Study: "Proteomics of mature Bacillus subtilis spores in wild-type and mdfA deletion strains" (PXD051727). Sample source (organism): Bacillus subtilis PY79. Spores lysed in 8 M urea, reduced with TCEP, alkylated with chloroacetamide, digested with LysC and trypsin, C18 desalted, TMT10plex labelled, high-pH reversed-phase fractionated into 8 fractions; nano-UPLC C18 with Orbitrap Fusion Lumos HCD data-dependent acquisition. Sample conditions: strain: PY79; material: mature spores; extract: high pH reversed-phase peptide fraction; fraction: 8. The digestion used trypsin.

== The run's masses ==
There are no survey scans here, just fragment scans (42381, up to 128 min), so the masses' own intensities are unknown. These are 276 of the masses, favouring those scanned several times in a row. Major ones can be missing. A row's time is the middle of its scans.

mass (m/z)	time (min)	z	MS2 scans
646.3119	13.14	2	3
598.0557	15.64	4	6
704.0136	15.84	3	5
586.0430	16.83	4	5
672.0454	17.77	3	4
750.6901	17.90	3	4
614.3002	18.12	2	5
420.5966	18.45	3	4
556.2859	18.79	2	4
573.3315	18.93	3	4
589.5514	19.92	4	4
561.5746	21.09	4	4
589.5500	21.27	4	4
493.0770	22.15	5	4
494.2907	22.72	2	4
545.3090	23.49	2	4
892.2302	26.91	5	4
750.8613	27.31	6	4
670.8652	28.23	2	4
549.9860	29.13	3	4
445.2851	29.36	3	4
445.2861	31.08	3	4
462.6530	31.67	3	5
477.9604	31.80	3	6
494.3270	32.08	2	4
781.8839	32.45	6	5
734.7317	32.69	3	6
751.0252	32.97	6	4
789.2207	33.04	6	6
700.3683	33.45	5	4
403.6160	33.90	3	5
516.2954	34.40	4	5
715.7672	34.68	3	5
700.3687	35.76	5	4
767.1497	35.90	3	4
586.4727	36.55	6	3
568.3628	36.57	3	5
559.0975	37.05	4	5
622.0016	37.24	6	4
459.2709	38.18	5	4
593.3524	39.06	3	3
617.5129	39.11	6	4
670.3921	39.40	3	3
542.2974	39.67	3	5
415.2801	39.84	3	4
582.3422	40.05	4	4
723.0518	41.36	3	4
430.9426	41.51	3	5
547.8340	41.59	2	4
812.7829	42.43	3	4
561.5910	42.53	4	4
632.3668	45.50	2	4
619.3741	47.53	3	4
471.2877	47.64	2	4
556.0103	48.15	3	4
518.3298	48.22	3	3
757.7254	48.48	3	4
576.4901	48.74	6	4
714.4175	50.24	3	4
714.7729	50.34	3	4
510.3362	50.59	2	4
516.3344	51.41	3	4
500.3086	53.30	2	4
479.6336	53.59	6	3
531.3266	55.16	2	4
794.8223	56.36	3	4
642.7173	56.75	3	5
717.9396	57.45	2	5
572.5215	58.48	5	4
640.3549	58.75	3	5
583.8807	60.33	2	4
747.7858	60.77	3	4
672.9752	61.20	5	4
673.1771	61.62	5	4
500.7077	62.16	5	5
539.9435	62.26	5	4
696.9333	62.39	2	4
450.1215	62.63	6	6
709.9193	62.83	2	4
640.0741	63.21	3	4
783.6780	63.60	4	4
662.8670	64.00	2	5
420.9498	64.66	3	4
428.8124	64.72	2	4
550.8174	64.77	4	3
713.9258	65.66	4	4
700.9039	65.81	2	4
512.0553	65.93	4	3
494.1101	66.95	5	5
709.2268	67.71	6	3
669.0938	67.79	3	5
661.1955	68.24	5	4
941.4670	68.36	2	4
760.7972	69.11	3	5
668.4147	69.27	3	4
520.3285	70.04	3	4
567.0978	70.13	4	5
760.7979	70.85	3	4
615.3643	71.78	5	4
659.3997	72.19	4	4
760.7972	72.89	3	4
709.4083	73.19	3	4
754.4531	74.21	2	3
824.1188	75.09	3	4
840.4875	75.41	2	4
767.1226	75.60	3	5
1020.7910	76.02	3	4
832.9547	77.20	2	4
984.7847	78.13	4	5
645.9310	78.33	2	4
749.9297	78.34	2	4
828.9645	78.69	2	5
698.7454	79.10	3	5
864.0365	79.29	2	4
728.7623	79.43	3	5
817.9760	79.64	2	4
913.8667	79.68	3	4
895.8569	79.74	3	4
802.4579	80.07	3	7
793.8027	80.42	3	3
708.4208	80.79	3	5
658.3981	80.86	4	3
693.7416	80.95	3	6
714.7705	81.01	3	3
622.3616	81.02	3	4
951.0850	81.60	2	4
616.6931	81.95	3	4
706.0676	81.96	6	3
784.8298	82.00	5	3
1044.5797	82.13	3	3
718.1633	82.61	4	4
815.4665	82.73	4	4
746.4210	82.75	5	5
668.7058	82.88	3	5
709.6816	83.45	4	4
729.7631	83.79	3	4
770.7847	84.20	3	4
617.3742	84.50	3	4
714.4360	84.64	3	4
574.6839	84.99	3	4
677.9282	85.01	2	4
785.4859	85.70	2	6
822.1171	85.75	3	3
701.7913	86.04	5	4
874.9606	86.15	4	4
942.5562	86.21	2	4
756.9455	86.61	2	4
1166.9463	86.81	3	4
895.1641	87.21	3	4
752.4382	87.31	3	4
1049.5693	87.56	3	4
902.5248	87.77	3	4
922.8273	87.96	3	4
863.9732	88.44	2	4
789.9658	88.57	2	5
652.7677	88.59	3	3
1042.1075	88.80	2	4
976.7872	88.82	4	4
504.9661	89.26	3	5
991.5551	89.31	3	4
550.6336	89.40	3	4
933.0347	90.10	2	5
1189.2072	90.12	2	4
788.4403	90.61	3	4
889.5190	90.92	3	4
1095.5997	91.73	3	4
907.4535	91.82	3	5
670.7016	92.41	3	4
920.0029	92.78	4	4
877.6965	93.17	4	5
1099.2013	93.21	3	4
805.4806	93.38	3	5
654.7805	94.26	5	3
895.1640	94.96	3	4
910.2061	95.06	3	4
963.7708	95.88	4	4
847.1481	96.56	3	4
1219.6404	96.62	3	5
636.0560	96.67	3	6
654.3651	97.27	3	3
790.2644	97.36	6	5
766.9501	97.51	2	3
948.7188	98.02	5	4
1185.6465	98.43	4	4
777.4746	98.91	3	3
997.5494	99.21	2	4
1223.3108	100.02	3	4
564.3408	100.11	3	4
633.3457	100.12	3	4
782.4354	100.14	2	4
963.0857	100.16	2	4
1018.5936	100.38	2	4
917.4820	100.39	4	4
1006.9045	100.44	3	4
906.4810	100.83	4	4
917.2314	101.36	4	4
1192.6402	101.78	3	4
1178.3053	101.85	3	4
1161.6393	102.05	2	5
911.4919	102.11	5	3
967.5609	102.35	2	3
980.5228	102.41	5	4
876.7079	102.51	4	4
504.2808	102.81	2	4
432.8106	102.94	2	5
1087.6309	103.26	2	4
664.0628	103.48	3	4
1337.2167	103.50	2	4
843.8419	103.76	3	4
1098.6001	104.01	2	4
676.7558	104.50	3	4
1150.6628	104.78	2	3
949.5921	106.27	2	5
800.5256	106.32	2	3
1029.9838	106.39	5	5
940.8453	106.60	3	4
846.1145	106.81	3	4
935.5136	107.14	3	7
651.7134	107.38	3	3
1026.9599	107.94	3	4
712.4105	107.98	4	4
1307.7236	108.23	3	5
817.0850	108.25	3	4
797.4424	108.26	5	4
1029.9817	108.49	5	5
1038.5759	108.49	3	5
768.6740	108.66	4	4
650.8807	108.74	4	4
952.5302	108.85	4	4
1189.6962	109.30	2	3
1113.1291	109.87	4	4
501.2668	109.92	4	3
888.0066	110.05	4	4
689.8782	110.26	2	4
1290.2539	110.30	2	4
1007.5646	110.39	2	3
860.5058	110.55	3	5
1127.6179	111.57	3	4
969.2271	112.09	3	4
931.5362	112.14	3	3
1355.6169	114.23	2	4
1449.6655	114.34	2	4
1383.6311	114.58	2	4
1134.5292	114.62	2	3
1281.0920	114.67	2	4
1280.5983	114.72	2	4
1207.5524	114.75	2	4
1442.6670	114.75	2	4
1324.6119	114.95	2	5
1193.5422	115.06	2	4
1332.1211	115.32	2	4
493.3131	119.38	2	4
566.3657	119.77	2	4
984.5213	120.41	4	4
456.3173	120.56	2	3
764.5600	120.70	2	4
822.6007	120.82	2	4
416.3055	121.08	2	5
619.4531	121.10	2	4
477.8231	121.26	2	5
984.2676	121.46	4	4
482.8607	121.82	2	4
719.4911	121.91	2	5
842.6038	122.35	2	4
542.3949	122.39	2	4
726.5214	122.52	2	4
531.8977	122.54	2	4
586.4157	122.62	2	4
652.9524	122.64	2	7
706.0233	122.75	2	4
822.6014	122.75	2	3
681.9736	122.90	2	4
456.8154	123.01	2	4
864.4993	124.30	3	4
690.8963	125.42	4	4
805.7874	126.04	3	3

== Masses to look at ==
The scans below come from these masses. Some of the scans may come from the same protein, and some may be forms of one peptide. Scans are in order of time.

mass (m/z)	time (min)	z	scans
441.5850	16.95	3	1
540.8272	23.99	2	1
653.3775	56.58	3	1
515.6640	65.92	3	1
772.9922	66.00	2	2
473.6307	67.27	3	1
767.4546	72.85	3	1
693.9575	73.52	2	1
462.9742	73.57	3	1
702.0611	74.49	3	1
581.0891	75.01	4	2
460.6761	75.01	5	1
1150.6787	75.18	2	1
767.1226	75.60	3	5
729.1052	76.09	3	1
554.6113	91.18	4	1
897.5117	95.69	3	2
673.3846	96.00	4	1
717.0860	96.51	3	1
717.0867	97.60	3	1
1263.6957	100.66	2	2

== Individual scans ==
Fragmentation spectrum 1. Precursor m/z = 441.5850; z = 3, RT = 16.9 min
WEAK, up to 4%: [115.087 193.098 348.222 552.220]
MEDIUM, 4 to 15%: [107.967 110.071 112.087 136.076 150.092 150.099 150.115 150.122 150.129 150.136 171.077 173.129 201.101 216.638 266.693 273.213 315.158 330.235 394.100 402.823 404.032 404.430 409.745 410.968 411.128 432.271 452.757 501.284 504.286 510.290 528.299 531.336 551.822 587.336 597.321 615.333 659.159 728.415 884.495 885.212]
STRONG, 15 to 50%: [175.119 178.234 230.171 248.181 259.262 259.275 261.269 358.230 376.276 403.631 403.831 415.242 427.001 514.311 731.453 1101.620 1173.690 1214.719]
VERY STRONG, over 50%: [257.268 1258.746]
Explained peaks: 175.12 is y1; 432.27 is y3; 216.64 is y3 2+; 531.34 is y4; 731.45 is y6; 409.75 is y7 2+; 358.23 is b1; 415.24 is y3-NH3; 514.31 is y4-NH3; 528.30 is b3-CH4SO; 615.33 is b4-CH4SO; 728.42 is b5-CH4SO; 330.24 is a1; 112.09 is imm. R-NH3; 230.17 is tag ion
Suggested sequence: [+229.1629]-QM[+15.9949]SSLVTRR - 90%
From: Dihydrolipoyl dehydrogenase (pdhD, P21880)

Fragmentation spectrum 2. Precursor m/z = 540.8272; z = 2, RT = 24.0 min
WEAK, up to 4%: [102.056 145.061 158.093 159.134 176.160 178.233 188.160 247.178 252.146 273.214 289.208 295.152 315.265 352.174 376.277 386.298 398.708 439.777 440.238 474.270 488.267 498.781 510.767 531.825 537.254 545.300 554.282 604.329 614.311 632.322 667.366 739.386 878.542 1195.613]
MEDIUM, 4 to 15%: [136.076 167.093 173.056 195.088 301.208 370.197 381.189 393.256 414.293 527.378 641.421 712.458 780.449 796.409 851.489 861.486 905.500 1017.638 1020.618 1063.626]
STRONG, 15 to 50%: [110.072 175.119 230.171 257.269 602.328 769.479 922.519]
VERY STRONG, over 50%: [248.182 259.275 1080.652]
Explained peaks: 175.12 is y1; 440.24 is y4; 554.28 is y5; 667.37 is y6; 780.45 is y7; 301.21 is b1; 414.29 is b2; 527.38 is b3; 641.42 is b4; 712.46 is b5; 769.48 is b6; 158.09 is y1-NH3; 295.15 is y2-NH3; 352.17 is y3-NH3; 537.25 is y5-NH3; 273.21 is a1; 386.30 is a2; 531.83 is p-H2O 2+; 1080.65 is p; 110.07 is imm. H; 230.17 is tag ion
Suggested sequence: [+229.1629]-ALINAGHR - 99%
From: Dihydrolipoyl dehydrogenase (pdhD, P21880)

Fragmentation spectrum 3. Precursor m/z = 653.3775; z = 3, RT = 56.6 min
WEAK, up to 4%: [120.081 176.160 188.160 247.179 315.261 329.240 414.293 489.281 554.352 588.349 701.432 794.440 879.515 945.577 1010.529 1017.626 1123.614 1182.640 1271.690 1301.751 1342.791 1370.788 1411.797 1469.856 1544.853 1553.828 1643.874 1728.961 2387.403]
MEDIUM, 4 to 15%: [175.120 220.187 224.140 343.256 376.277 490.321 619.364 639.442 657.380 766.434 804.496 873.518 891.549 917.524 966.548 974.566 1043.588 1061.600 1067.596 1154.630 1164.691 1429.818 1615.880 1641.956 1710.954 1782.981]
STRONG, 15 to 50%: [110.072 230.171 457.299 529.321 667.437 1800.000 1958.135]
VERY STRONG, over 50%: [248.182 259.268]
Explained peaks: 376.28 is y1; 490.32 is y2; 619.36 is y3; 766.43 is y4; 879.52 is y5; 966.55 is y6; 1067.60 is y7; 1154.63 is y8; 329.24 is b1; 457.30 is b2; 554.35 is b3; 667.44 is b4; 804.50 is b5; 873.52 is b6-H2O; 974.57 is b7-H2O; 1061.60 is b8-H2O; 639.44 is a4; 110.07 is imm. H; 120.08 is imm. F; 230.17 is tag ion
Suggested sequence: [+229.1629]-VQPLHSTSLFENK[+229.1629] - 99%
From: Ferredoxin--NADP reductase 2 (yumC, O05268)

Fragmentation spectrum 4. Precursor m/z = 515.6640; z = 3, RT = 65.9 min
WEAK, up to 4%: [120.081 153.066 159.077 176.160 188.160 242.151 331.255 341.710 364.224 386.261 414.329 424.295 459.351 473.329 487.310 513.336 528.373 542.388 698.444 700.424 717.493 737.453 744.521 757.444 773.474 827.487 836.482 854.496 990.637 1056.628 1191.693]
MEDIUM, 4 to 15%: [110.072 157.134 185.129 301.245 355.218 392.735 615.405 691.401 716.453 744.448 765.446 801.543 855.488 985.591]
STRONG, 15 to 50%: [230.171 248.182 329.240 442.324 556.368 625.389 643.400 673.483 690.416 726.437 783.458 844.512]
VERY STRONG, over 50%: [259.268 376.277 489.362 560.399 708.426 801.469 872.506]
Explained peaks: 376.28 is y1; 489.36 is y2; 560.40 is y3; 673.48 is y4; 744.52 is y5; 801.54 is y6; 329.24 is b1; 442.32 is b2; 556.37 is b3; 643.40 is b4; 744.45 is b5; 801.47 is b6; 872.51 is b7; 985.59 is b8; 1056.63 is b9; 542.39 is y3-H2O; 625.39 is b4-H2O; 726.44 is b5-H2O; 783.46 is b6-H2O; 854.50 is b7-H2O; 855.49 is b7-NH3; 301.25 is a1; 414.33 is a2; 528.37 is a3; 615.41 is a4; 716.45 is a5; 773.47 is a6; 844.51 is a7; 157.13 is internal AL-CO; 159.08 is internal TG; 185.13 is internal AL; 242.15 is internal GAL; 230.17 is tag ion
Suggested sequence: [+229.1629]-VLNSTGALALK[+229.1629] - 99%
From: Dihydrolipoyl dehydrogenase (pdhD, P21880)

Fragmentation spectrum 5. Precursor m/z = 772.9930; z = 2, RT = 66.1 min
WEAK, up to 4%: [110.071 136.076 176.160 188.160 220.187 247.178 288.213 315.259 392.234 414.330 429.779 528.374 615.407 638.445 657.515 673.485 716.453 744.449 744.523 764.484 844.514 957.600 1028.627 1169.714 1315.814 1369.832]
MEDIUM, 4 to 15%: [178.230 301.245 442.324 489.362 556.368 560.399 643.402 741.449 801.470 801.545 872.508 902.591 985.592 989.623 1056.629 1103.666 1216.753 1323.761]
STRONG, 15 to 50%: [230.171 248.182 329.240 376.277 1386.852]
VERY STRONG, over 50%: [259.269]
The same neutral mass as scan 4, in a different charge state and at about the same time. The peaks in common include that scan's b8, b9, y1, y2, y3, y4, y5 and y6.
Explained peaks: 376.28 is y1; 489.36 is y2; 560.40 is y3; 673.49 is y4; 744.52 is y5; 801.55 is y6; 902.59 is y7; 989.62 is y8; 1103.67 is y9; 1216.75 is y10; 329.24 is b1; 442.32 is b2; 556.37 is b3; 643.40 is b4; 744.45 is b5; 801.47 is b6; 872.51 is b7; 985.59 is b8; 1056.63 is b9; 1169.71 is b10; 301.25 is a1; 414.33 is a2; 528.37 is a3; 615.41 is a4; 716.45 is a5; 844.51 is a7; 957.60 is a8; 764.48 is p-NH3 2+; 230.17 is tag ion
Suggested sequence: [+229.1629]-VLNSTGALALK[+229.1629] - 99%
From: Dihydrolipoyl dehydrogenase (pdhD, P21880)

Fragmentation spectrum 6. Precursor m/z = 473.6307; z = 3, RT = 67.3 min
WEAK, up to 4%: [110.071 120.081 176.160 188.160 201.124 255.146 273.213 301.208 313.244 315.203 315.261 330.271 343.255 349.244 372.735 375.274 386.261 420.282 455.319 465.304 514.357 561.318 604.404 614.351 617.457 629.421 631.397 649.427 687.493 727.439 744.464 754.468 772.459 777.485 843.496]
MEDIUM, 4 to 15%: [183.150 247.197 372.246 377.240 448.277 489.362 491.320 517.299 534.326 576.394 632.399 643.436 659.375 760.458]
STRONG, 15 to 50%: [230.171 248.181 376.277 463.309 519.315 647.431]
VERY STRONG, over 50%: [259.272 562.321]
Explained peaks: 376.28 is y1; 463.31 is y2; 576.39 is y3; 647.43 is y4; 377.24 is b1; 448.28 is b2; 562.32 is b3; 659.38 is b4; 772.46 is b5; 843.50 is b6; 629.42 is y4-H2O; 372.25 is y5-NH3 2+; 349.24 is a1; 420.28 is a2; 534.33 is a3; 744.46 is a5; 201.12 is internal LS; 120.08 is imm. F; 230.17 is tag ion
Suggested sequence: [+229.1629]-FANPIALSK[+229.1629] - 99%
From: Two-component system WalR/WalK regulatory protein YycI (yycI, Q45612)

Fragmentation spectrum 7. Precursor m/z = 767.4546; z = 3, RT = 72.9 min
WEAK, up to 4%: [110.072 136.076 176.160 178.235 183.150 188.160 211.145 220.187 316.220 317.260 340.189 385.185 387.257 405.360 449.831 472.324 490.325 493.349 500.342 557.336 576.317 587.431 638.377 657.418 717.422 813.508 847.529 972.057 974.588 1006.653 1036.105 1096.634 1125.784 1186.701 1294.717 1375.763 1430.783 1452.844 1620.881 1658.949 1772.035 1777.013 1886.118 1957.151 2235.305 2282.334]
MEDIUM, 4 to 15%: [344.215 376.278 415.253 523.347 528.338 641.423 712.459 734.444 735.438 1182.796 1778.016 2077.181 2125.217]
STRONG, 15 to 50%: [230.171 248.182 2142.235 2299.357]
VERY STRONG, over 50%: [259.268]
Explained peaks: 376.28 is y1; 523.35 is y2; 734.44 is y4; 847.53 is y5; 1186.70 is y8; 1658.95 is y13; 1772.04 is y14; 344.22 is b1; 415.25 is b2; 528.34 is b3; 641.42 is b4; 712.46 is b5; 813.51 is b6; 557.34 is b9 2+; 1452.84 is b12; 1777.01 is b15; 717.42 is y4-NH3; 1096.63 is b9-NH3; 316.22 is a1; 387.26 is a2; 500.34 is a3; 2299.36 is p; 340.19 is internal PIE; 230.17 is tag ion; 1778.02 is b15 13C
Suggested sequence: [+229.1629]-NAIIATGSRPIELPNFK[+229.1629] via the M+1 peak - 90%
From: Dihydrolipoyl dehydrogenase (pdhD, P21880)

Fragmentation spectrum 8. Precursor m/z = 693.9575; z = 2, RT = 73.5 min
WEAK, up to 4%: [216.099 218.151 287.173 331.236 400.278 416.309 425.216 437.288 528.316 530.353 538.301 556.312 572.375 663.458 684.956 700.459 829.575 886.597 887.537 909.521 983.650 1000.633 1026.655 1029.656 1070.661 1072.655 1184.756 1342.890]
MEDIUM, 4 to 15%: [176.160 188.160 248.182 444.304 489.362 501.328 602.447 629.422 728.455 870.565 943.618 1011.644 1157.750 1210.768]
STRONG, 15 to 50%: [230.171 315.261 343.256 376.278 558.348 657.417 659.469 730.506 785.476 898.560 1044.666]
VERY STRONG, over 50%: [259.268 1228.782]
Explained peaks: 376.28 is y1; 489.36 is y2; 602.45 is y3; 659.47 is y4; 730.51 is y5; 829.58 is y6; 886.60 is y7; 943.62 is y8; 1044.67 is y9; 343.26 is b1; 444.30 is b2; 501.33 is b3; 558.35 is b4; 657.42 is b5; 728.46 is b6; 785.48 is b7; 898.56 is b8; 1011.64 is b9; 1026.66 is y9-H2O; 315.26 is a1; 416.31 is a2; 530.35 is a4; 629.42 is a5; 700.46 is a6; 870.57 is a8; 983.65 is a9; 684.96 is p-H2O 2+; 216.10 is internal TGG; 230.17 is tag ion
Suggested sequence: [+229.1629]-LTGGVAGLLK[+229.1629] - 99%
From: Dihydrolipoyl dehydrogenase (pdhD, P21880)

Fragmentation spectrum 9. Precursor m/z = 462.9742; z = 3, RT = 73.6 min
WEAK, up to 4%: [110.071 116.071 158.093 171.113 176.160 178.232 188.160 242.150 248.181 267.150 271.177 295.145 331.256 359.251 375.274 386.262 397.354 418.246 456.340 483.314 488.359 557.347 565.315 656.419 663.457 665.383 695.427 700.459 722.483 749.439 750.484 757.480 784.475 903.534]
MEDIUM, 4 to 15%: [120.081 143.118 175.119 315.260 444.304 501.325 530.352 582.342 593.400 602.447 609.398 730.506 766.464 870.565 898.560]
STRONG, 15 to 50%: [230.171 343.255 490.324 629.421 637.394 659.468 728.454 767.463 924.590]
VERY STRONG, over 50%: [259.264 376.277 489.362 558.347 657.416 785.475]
The same neutral mass as scan 8, in a different charge state and at about the same time. Recurring here: that scan's b6, b7, b8, y1, y2, y3, y4 and y5.
Explained peaks: 376.28 is y1; 489.36 is y2; 602.45 is y3; 659.47 is y4; 730.51 is y5; 343.26 is b1; 444.30 is b2; 501.33 is b3; 558.35 is b4; 657.42 is b5; 728.45 is b6; 785.48 is b7; 898.56 is b8; 359.25 is y1-NH3; 483.31 is b3-H2O; 767.46 is b7-H2O; 315.26 is a1; 530.35 is a4; 629.42 is a5; 700.46 is a6; 757.48 is a7; 870.57 is a8; 143.12 is internal VA-CO; 171.11 is internal VA; 242.15 is internal AGL; 230.17 is tag ion
Suggested sequence: [+229.1629]-LTGGVAGLLK[+229.1629] - 99%
From: Dihydrolipoyl dehydrogenase (pdhD, P21880)

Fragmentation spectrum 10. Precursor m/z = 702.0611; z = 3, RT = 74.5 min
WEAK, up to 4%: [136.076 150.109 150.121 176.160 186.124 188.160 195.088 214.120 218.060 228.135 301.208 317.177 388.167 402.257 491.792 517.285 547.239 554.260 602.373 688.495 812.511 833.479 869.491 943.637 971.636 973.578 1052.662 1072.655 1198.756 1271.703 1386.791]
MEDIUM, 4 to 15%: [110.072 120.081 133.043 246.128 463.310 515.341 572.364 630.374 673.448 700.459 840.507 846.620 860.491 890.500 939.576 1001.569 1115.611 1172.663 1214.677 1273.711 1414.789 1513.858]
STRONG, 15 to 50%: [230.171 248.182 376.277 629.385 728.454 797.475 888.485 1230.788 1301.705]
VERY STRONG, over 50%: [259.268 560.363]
Explained peaks: 376.28 is y1; 463.31 is y2; 560.36 is y3; 673.45 is y4; 833.48 is y5; 890.50 is y6; 301.21 is b1; 402.26 is b2; 515.34 is b3; 572.36 is b4; 629.39 is b5; 728.45 is b6; 888.49 is b7; 1001.57 is b8; 1115.61 is b9; 1214.68 is b10; 1271.70 is b11; 700.46 is a6; 860.49 is a7; 973.58 is a8; 214.12 is internal GGV; 228.14 is internal LGG; 388.17 is internal C[+57.0215]LN; 133.04 is imm. C(cam); 230.17 is tag ion
Suggested sequence: [+229.1629]-ATLGGVC[+57.0215]LNVGC[+57.0215]IPSK[+229.1629] - 99%
From: Dihydrolipoyl dehydrogenase (pdhD, P21880)

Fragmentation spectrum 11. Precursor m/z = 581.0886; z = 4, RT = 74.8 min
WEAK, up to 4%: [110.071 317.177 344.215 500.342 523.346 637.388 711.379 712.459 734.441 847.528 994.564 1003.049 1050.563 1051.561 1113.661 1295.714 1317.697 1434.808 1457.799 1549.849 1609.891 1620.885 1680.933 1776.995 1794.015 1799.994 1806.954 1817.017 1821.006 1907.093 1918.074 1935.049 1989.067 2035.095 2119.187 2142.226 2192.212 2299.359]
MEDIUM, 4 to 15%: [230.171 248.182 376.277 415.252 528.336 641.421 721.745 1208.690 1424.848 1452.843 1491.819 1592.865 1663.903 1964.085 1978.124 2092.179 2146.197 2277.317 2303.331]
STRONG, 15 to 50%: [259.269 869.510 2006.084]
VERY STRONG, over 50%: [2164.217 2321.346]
Explained peaks: 376.28 is y1; 523.35 is y2; 637.39 is y3; 734.44 is y4; 847.53 is y5; 1208.69 is y8; 1609.89 is y12; 1680.93 is y13; 1794.02 is y14; 1907.09 is y15; 1978.12 is y16; 344.22 is b1; 415.25 is b2; 528.34 is b3; 641.42 is b4; 712.46 is b5; 1113.66 is b9; 1434.81 is y10-NH3; 1491.82 is y11-NH3; 1592.87 is y12-NH3; 1663.90 is y13-NH3; 1777.00 is y14-NH3; 1457.80 is b12-NH3; 500.34 is a3; 2321.35 is p; 230.17 is tag ion
Suggested sequence: [+229.1629]-NAIIATGSRPIELPNFK[+229.1629], carrying a sodium ion in place of a proton (+21.982 Da) at an undetermined site - 90%
From: Dihydrolipoyl dehydrogenase (pdhD, P21880)

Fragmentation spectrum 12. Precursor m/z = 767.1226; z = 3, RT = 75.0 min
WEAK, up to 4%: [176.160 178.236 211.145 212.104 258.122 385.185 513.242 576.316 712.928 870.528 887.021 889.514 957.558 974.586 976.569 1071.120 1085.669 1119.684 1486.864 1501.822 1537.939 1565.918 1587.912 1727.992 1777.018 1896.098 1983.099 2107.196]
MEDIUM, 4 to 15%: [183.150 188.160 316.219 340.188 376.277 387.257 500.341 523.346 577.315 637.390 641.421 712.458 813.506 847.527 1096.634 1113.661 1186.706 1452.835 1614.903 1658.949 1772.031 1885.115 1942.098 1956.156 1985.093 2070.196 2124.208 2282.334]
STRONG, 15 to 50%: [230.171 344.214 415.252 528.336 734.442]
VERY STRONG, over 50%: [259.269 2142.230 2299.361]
Compared with scan 11, this peptide measures about 21.98 Da lighter. The peaks in common include that scan's b4, b5, b9, y1, y2, y3, y4 and y5. Moved by the same mass: that scan's y8 to 1186.71, y12 to 1587.91, y13 to 1658.95, y14 to 1772.03, y15 to 1885.12.
Explained peaks: 376.28 is y1; 523.35 is y2; 637.39 is y3; 734.44 is y4; 847.53 is y5; 976.57 is y6; 1186.71 is y8; 1486.86 is y11; 1587.91 is y12; 1658.95 is y13; 1772.03 is y14; 1885.12 is y15; 1956.16 is y16; 344.21 is b1; 415.25 is b2; 528.34 is b3; 641.42 is b4; 712.46 is b5; 813.51 is b6; 870.53 is b7; 957.56 is b8; 1113.66 is b9; 1452.84 is b12; 1565.92 is b13; 1777.02 is b15; 1096.63 is b9-NH3; 316.22 is a1; 387.26 is a2; 500.34 is a3; 1085.67 is a9; 1537.94 is a13; 2299.36 is p; 340.19 is internal PIE; 230.17 is tag ion
Suggested sequence: [+229.1629]-NAIIATGSRPIELPNFK[+229.1629] - 99%
From: Dihydrolipoyl dehydrogenase (pdhD, P21880)

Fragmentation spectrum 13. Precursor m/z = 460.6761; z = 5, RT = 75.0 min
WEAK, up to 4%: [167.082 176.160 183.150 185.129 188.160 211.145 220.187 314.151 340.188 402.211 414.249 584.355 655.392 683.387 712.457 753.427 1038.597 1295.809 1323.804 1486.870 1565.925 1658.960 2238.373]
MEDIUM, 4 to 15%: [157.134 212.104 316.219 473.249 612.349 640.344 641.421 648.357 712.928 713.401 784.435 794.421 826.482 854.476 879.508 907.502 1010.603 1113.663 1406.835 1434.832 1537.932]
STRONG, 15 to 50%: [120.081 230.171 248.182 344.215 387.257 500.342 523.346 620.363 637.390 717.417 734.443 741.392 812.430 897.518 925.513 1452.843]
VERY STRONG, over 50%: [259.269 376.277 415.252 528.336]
The same neutral mass as scan 12, at another charge and at about the same time. The peaks in common include that scan's b12, b13, y1, y2, y3, y4, y11 and y13.
Explained peaks: 376.28 is y1; 523.35 is y2; 637.39 is y3; 734.44 is y4; 1486.87 is y11; 1658.96 is y13; 344.22 is b1; 415.25 is b2; 528.34 is b3; 641.42 is b4; 712.46 is b5; 1113.66 is b9; 1323.80 is b11; 1452.84 is b12; 1565.93 is b13; 620.36 is y3-NH3; 717.42 is y4-NH3; 1434.83 is b12-H2O; 316.22 is a1; 387.26 is a2; 500.34 is a3; 1295.81 is a11; 1537.93 is a13; 157.13 is internal AI-CO; 183.15 is internal PI-CO; 185.13 is internal AI; 211.15 is internal PI; 212.10 is internal PN; 340.19 is internal PIE; 402.21 is internal TGSR; 120.08 is imm. F; 230.17 is tag ion
Suggested sequence: [+229.1629]-NAIIATGSRPIELPNFK[+229.1629] - 99%
From: Dihydrolipoyl dehydrogenase (pdhD, P21880)

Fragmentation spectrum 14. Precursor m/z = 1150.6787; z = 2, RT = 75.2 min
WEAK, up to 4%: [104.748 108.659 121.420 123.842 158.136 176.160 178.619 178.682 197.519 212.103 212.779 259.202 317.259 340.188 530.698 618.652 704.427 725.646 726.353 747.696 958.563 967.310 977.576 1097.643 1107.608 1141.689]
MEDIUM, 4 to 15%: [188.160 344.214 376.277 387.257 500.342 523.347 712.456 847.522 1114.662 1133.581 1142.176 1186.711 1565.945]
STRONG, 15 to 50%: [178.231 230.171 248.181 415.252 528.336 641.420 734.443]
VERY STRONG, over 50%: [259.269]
Explained peaks: 376.28 is y1; 523.35 is y2; 734.44 is y4; 847.52 is y5; 1186.71 is y8; 344.21 is b1; 415.25 is b2; 528.34 is b3; 641.42 is b4; 712.46 is b5; 958.56 is y6-H2O; 387.26 is a2; 500.34 is a3; 212.10 is internal PN; 340.19 is internal PIE; 230.17 is tag ion
Suggested sequence: [+229.1629]-NAIIATGSRPIELPNFK[+229.1629] via the M+1 peak - 99%
From: Dihydrolipoyl dehydrogenase (pdhD, P21880)

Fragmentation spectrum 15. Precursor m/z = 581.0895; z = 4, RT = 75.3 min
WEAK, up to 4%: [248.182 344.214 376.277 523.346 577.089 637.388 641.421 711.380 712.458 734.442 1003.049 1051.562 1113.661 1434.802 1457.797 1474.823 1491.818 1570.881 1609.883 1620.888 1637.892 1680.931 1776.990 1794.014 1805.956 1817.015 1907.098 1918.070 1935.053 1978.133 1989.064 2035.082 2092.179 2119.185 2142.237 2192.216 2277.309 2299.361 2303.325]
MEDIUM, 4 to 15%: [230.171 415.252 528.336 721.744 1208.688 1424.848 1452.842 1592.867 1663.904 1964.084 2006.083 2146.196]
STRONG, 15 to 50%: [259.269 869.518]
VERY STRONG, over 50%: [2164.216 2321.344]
Same precursor as scan 11. Recurring here: that scan's y3, y4, y8, y12, y13, y14, y15 and y16.
Explained peaks: 376.28 is y1; 523.35 is y2; 637.39 is y3; 734.44 is y4; 1208.69 is y8; 1609.88 is y12; 1680.93 is y13; 1794.01 is y14; 1907.10 is y15; 1978.13 is y16; 344.21 is b1; 415.25 is b2; 528.34 is b3; 641.42 is b4; 712.46 is b5; 1113.66 is b9; 1474.82 is b12; 1434.80 is y10-NH3; 1491.82 is y11-NH3; 1592.87 is y12-NH3; 1663.90 is y13-NH3; 1776.99 is y14-NH3; 1457.80 is b12-NH3; 1570.88 is b13-NH3; 2321.34 is p; 230.17 is tag ion
Suggested sequence: [+229.1629]-NAIIATGSRPIELPNFK[+229.1629] with a sodium ion in place of a proton (+21.982 Da); the site is not settled - 90%
From: Dihydrolipoyl dehydrogenase (pdhD, P21880)

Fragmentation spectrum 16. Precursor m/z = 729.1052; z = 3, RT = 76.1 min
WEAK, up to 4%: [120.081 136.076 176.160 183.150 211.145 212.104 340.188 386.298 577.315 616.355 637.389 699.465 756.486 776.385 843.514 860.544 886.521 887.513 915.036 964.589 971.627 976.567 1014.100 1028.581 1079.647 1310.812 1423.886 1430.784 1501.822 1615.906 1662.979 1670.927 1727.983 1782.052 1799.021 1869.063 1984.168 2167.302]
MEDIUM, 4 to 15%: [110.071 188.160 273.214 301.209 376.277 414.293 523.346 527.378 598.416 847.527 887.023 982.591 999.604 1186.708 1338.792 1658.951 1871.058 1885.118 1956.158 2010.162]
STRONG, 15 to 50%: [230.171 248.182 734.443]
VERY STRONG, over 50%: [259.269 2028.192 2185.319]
Against scan 13, the neutral mass is about 114.05 Da lighter. Shared peaks include that scan's y1, y2, y3, y4 and y13. Shifted by that mass: scan 13's b2 to 301.21 (b1 here), b3 to 414.29 (b2 here), b4 to 527.38 (b3 here), b5 to 598.42 (b4 here), b12 to 1338.79 (b11 here).
Explained peaks: 376.28 is y1; 523.35 is y2; 637.39 is y3; 734.44 is y4; 847.53 is y5; 976.57 is y6; 1186.71 is y8; 1658.95 is y13; 886.52 is y14 2+; 1885.12 is y15; 301.21 is b1; 414.29 is b2; 527.38 is b3; 598.42 is b4; 699.47 is b5; 756.49 is b6; 843.51 is b7; 1338.79 is b11; 1662.98 is b14; 982.59 is b8-NH3; 1079.65 is b9-NH3; 273.21 is a1; 386.30 is a2; 1310.81 is a11; 2185.32 is p; 340.19 is internal PIE; 120.08 is imm. F; 230.17 is tag ion
Suggested sequence: [+229.1629]-AIIATGSRPIELPNFK[+229.1629] - 99%
From: Dihydrolipoyl dehydrogenase (pdhD, P21880)

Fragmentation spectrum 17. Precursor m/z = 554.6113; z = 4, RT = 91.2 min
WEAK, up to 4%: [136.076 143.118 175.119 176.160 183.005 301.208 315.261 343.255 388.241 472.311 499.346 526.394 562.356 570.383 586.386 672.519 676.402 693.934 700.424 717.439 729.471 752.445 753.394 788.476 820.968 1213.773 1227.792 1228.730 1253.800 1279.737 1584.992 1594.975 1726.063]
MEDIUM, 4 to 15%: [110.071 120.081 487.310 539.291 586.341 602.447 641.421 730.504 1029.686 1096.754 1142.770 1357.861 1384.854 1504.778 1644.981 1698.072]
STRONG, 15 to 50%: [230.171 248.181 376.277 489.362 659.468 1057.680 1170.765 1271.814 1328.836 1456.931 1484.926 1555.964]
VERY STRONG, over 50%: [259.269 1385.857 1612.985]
Explained peaks: 376.28 is y1; 489.36 is y2; 602.45 is y3; 659.47 is y4; 730.50 is y5; 472.31 is y8 2+; 301.21 is b1; 388.24 is b2; 487.31 is b3; 700.42 is b5; 1057.68 is b6; 1170.77 is b7; 1271.81 is b8; 1328.84 is b9; 1385.86 is b10; 1484.93 is b11; 1555.96 is b12; 1612.99 is b13; 1726.06 is b14; 1253.80 is b8-H2O; 1594.98 is b13-H2O; 1029.69 is a6; 1142.77 is a7; 1357.86 is a10; 1456.93 is a11; 1584.99 is a13; 1698.07 is a14; 230.17 is tag ion
Suggested sequence: [+229.1629]-ASVVNK[+229.1629]LTGGVAGLLK[+229.1629] via the M+1 peak - 99%
From: Dihydrolipoyl dehydrogenase (pdhD, P21880)

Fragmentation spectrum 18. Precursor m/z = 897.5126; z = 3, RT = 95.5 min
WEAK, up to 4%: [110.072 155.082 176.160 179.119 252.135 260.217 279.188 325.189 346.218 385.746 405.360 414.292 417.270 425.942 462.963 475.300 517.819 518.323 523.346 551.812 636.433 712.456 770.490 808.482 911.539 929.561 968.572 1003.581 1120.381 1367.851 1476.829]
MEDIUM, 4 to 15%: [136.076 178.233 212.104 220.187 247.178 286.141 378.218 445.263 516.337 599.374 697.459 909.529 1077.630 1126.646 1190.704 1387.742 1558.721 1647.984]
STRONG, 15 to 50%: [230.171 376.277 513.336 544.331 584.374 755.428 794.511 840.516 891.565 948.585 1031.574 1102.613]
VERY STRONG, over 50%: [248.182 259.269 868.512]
Explained peaks: 376.28 is y1; 513.34 is y2; 584.37 is y3; 697.46 is y4; 794.51 is y5; 891.57 is y6; 948.59 is y7; 1077.63 is y8; 1190.70 is y9; 445.26 is b2; 544.33 is b3; 755.43 is b5; 868.51 is b6; 1031.57 is b7; 1102.61 is b8; 1387.74 is b11; 417.27 is a2; 516.34 is a3; 840.52 is a6; 1003.58 is a7; 155.08 is internal GP; 212.10 is internal PN; 252.14 is internal GPP; 286.14 is internal IGD; 325.19 is internal PNI; 110.07 is imm. H; 136.08 is imm. Y; 230.17 is tag ion
Suggested sequence: [+229.1629]-TNVPNIYAIGDIIEGPPLAHK[+229.1629] - 99%
From: Dihydrolipoyl dehydrogenase (pdhD, P21880)

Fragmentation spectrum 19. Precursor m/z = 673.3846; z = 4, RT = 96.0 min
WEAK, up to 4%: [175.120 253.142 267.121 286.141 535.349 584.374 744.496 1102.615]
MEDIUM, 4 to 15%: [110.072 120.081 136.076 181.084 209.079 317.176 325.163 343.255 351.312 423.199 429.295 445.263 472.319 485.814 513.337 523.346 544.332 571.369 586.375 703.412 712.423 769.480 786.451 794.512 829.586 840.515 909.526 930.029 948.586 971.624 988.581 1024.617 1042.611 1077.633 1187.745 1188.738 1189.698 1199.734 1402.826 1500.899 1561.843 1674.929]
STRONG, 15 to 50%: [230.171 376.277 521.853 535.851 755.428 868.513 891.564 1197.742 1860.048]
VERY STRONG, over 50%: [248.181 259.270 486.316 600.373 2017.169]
The same neutral mass as scan 18, at another charge and at about the same time. Recurring here: that scan's b8, y1, y2, y3, y5, y6, y7 and y8.
Explained peaks: 376.28 is y1; 513.34 is y2; 584.37 is y3; 794.51 is y5; 891.56 is y6; 948.59 is y7; 1077.63 is y8; 445.26 is b2; 544.33 is b3; 755.43 is b5; 868.51 is b6; 1102.62 is b8; 786.45 is y13-NH3 2+; 840.52 is a6; 110.07 is imm. H; 136.08 is imm. Y; 230.17 is tag ion
Suggested sequence: [+229.1629]-TNVPNIYAIGDIIEGPPLAHK[+229.1629] - 99%
From: Dihydrolipoyl dehydrogenase (pdhD, P21880)

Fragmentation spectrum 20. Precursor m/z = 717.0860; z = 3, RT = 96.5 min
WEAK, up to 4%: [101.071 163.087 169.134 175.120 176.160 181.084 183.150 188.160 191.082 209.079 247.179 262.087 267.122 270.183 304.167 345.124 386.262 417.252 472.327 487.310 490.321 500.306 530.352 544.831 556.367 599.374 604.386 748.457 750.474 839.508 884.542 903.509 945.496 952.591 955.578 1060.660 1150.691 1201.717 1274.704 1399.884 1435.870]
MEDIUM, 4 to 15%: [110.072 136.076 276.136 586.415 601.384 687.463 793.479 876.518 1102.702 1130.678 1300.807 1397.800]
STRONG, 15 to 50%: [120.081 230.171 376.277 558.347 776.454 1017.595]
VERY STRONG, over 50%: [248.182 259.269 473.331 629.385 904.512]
Explained peaks: 376.28 is y1; 473.33 is y2; 586.42 is y3; 687.46 is y4; 386.26 is b2; 487.31 is b3; 558.35 is b4; 629.39 is b5; 776.45 is b6; 904.51 is b7; 1017.60 is b8; 1130.68 is b9; 1201.72 is b10; 884.54 is y6-CH4SO; 955.58 is y7-CH4SO; 530.35 is a4; 748.46 is a6; 876.52 is a7; 262.09 is internal NM[+15.9949]; 276.14 is internal FQ; 101.07 is imm. Q; 120.08 is imm. F; 230.17 is tag ion
Suggested sequence: [+229.1629]-GVTAAFQILANM[+15.9949]TIPK[+229.1629] - 99%
From: Penicillin V acylase (yxeI, P54948)

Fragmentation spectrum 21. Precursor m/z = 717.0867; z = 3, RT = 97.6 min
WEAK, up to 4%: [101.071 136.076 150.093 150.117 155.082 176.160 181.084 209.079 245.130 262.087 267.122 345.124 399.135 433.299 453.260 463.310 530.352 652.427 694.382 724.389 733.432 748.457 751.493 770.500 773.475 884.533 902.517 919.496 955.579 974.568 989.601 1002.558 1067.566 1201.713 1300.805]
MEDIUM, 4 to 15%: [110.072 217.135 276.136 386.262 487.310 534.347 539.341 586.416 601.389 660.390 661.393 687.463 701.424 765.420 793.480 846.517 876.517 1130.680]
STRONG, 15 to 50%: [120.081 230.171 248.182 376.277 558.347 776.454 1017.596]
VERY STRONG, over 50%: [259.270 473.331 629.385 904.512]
Same precursor as scan 20. Recurring here: that scan's b7, b8, b9, b10, y1, y2, y3 and y4.
Explained peaks: 376.28 is y1; 473.33 is y2; 586.42 is y3; 687.46 is y4; 386.26 is b2; 487.31 is b3; 558.35 is b4; 629.39 is b5; 776.45 is b6; 904.51 is b7; 1017.60 is b8; 1130.68 is b9; 1201.71 is b10; 770.50 is y5-CH4SO; 955.58 is y7-CH4SO; 1002.56 is y7-NH3; 530.35 is a4; 601.39 is a5; 748.46 is a6; 876.52 is a7; 989.60 is a8; 262.09 is internal NM[+15.9949]; 276.14 is internal FQ; 101.07 is imm. Q; 120.08 is imm. F; 230.17 is tag ion
Suggested sequence: [+229.1629]-GVTAAFQILANM[+15.9949]TIPK[+229.1629] - 99%
From: Penicillin V acylase (yxeI, P54948)

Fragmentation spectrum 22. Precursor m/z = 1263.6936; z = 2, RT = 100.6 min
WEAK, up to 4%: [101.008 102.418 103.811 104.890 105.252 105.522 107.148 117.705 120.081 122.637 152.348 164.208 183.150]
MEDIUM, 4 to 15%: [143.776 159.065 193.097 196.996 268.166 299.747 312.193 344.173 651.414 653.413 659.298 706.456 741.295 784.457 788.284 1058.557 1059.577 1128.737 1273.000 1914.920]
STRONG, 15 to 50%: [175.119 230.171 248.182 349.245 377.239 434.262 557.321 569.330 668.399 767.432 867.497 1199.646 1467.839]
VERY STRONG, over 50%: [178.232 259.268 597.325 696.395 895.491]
Explained peaks: 175.12 is y1; 557.32 is y4; 1467.84 is y13; 377.24 is b1; 434.26 is b2; 597.33 is b3; 696.40 is b4; 767.43 is b5; 895.49 is b6; 1058.56 is b7; 344.17 is y2-NH3; 349.25 is a1; 569.33 is a3; 668.40 is a4; 867.50 is a6; 268.17 is internal APV; 312.19 is internal PLT; 120.08 is imm. F; 230.17 is tag ion
Suggested sequence: [+229.1629]-FGYVAQYPLTSTQVLAPVWR via the M+1 peak - 90%
From: Two-component system WalR/WalK regulatory protein YycI (yycI, Q45612)

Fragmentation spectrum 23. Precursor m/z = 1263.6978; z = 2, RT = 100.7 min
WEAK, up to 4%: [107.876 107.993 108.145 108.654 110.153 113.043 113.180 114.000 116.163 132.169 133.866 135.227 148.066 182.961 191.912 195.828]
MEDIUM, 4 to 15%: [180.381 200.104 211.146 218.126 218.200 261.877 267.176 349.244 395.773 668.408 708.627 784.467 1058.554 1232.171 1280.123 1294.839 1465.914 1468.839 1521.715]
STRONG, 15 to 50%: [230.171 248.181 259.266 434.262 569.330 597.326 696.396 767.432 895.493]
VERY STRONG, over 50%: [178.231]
Explained peaks: 434.26 is b2; 597.33 is b3; 696.40 is b4; 767.43 is b5; 895.49 is b6; 1058.55 is b7; 349.24 is a1; 569.33 is a3; 230.17 is tag ion
Suggested sequence: [+229.1629]-FGYVAQYPLTSTQVLAPVWR via the M+1 peak - 75%
From: Two-component system WalR/WalK regulatory protein YycI (yycI, Q45612), if the peptide is right

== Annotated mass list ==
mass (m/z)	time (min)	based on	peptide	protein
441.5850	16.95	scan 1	[+229.1629]-QM[+15.9949]SSLVTRR	pdhD
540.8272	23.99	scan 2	[+229.1629]-ALINAGHR	pdhD
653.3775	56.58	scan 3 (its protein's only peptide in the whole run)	[+229.1629]-VQPLHSTSLFENK[+229.1629]	yumC (rests on one peptide)
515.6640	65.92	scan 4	[+229.1629]-VLNSTGALALK[+229.1629]	pdhD
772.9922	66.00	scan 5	[+229.1629]-VLNSTGALALK[+229.1629]	pdhD
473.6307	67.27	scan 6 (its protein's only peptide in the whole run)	[+229.1629]-FANPIALSK[+229.1629]	yycI (rests on one peptide)
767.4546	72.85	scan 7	[+229.1629]-NAIIATGSRPIELPNFK[+229.1629] via the M+1 peak	pdhD
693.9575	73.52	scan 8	[+229.1629]-LTGGVAGLLK[+229.1629]	pdhD
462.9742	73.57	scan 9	[+229.1629]-LTGGVAGLLK[+229.1629]	pdhD
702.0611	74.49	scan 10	[+229.1629]-ATLGGVC[+57.0215]LNVGC[+57.0215]IPSK[+229.1629]	pdhD
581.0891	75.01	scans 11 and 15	[+229.1629]-NAIIATGSRPIELPNFK[+229.1629] with a sodium ion in place of a proton (+21.982 Da); the site is not settled	pdhD
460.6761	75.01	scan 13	[+229.1629]-NAIIATGSRPIELPNFK[+229.1629]	pdhD
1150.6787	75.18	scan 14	[+229.1629]-NAIIATGSRPIELPNFK[+229.1629] via the M+1 peak	pdhD
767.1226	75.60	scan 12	[+229.1629]-NAIIATGSRPIELPNFK[+229.1629]	pdhD
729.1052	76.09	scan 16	[+229.1629]-AIIATGSRPIELPNFK[+229.1629]	pdhD
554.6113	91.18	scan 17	[+229.1629]-ASVVNK[+229.1629]LTGGVAGLLK[+229.1629] via the M+1 peak	pdhD
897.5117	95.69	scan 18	[+229.1629]-TNVPNIYAIGDIIEGPPLAHK[+229.1629]	pdhD
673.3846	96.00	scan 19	[+229.1629]-TNVPNIYAIGDIIEGPPLAHK[+229.1629]	pdhD
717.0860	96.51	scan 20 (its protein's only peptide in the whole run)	[+229.1629]-GVTAAFQILANM[+15.9949]TIPK[+229.1629]	yxeI (rests on one peptide)
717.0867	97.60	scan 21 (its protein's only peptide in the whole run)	[+229.1629]-GVTAAFQILANM[+15.9949]TIPK[+229.1629]	yxeI (rests on one peptide)
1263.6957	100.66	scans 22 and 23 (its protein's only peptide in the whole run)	[+229.1629]-FGYVAQYPLTSTQVLAPVWR via the M+1 peak	yycI (rests on one peptide)

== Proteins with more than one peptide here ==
- Scans 1, 2, 4, 5, 7, 8, 9, 10, 11, 12, 13, 14, 15, 16, 17, 18 and 19: 9 peptides of Dihydrolipoyl dehydrogenase (pdhD, P21880). These scans cover residues 41-64, 93-108, 142-158, 163-173, 218-226 and 305-325 of its 470 residues.
- Scans 6 and 22: 2 peptides of Two-component system WalR/WalK regulatory protein YycI (yycI, Q45612). These scans cover residues 105-113 and 227-246 of its 280 residues. Scan 23 may belong here too.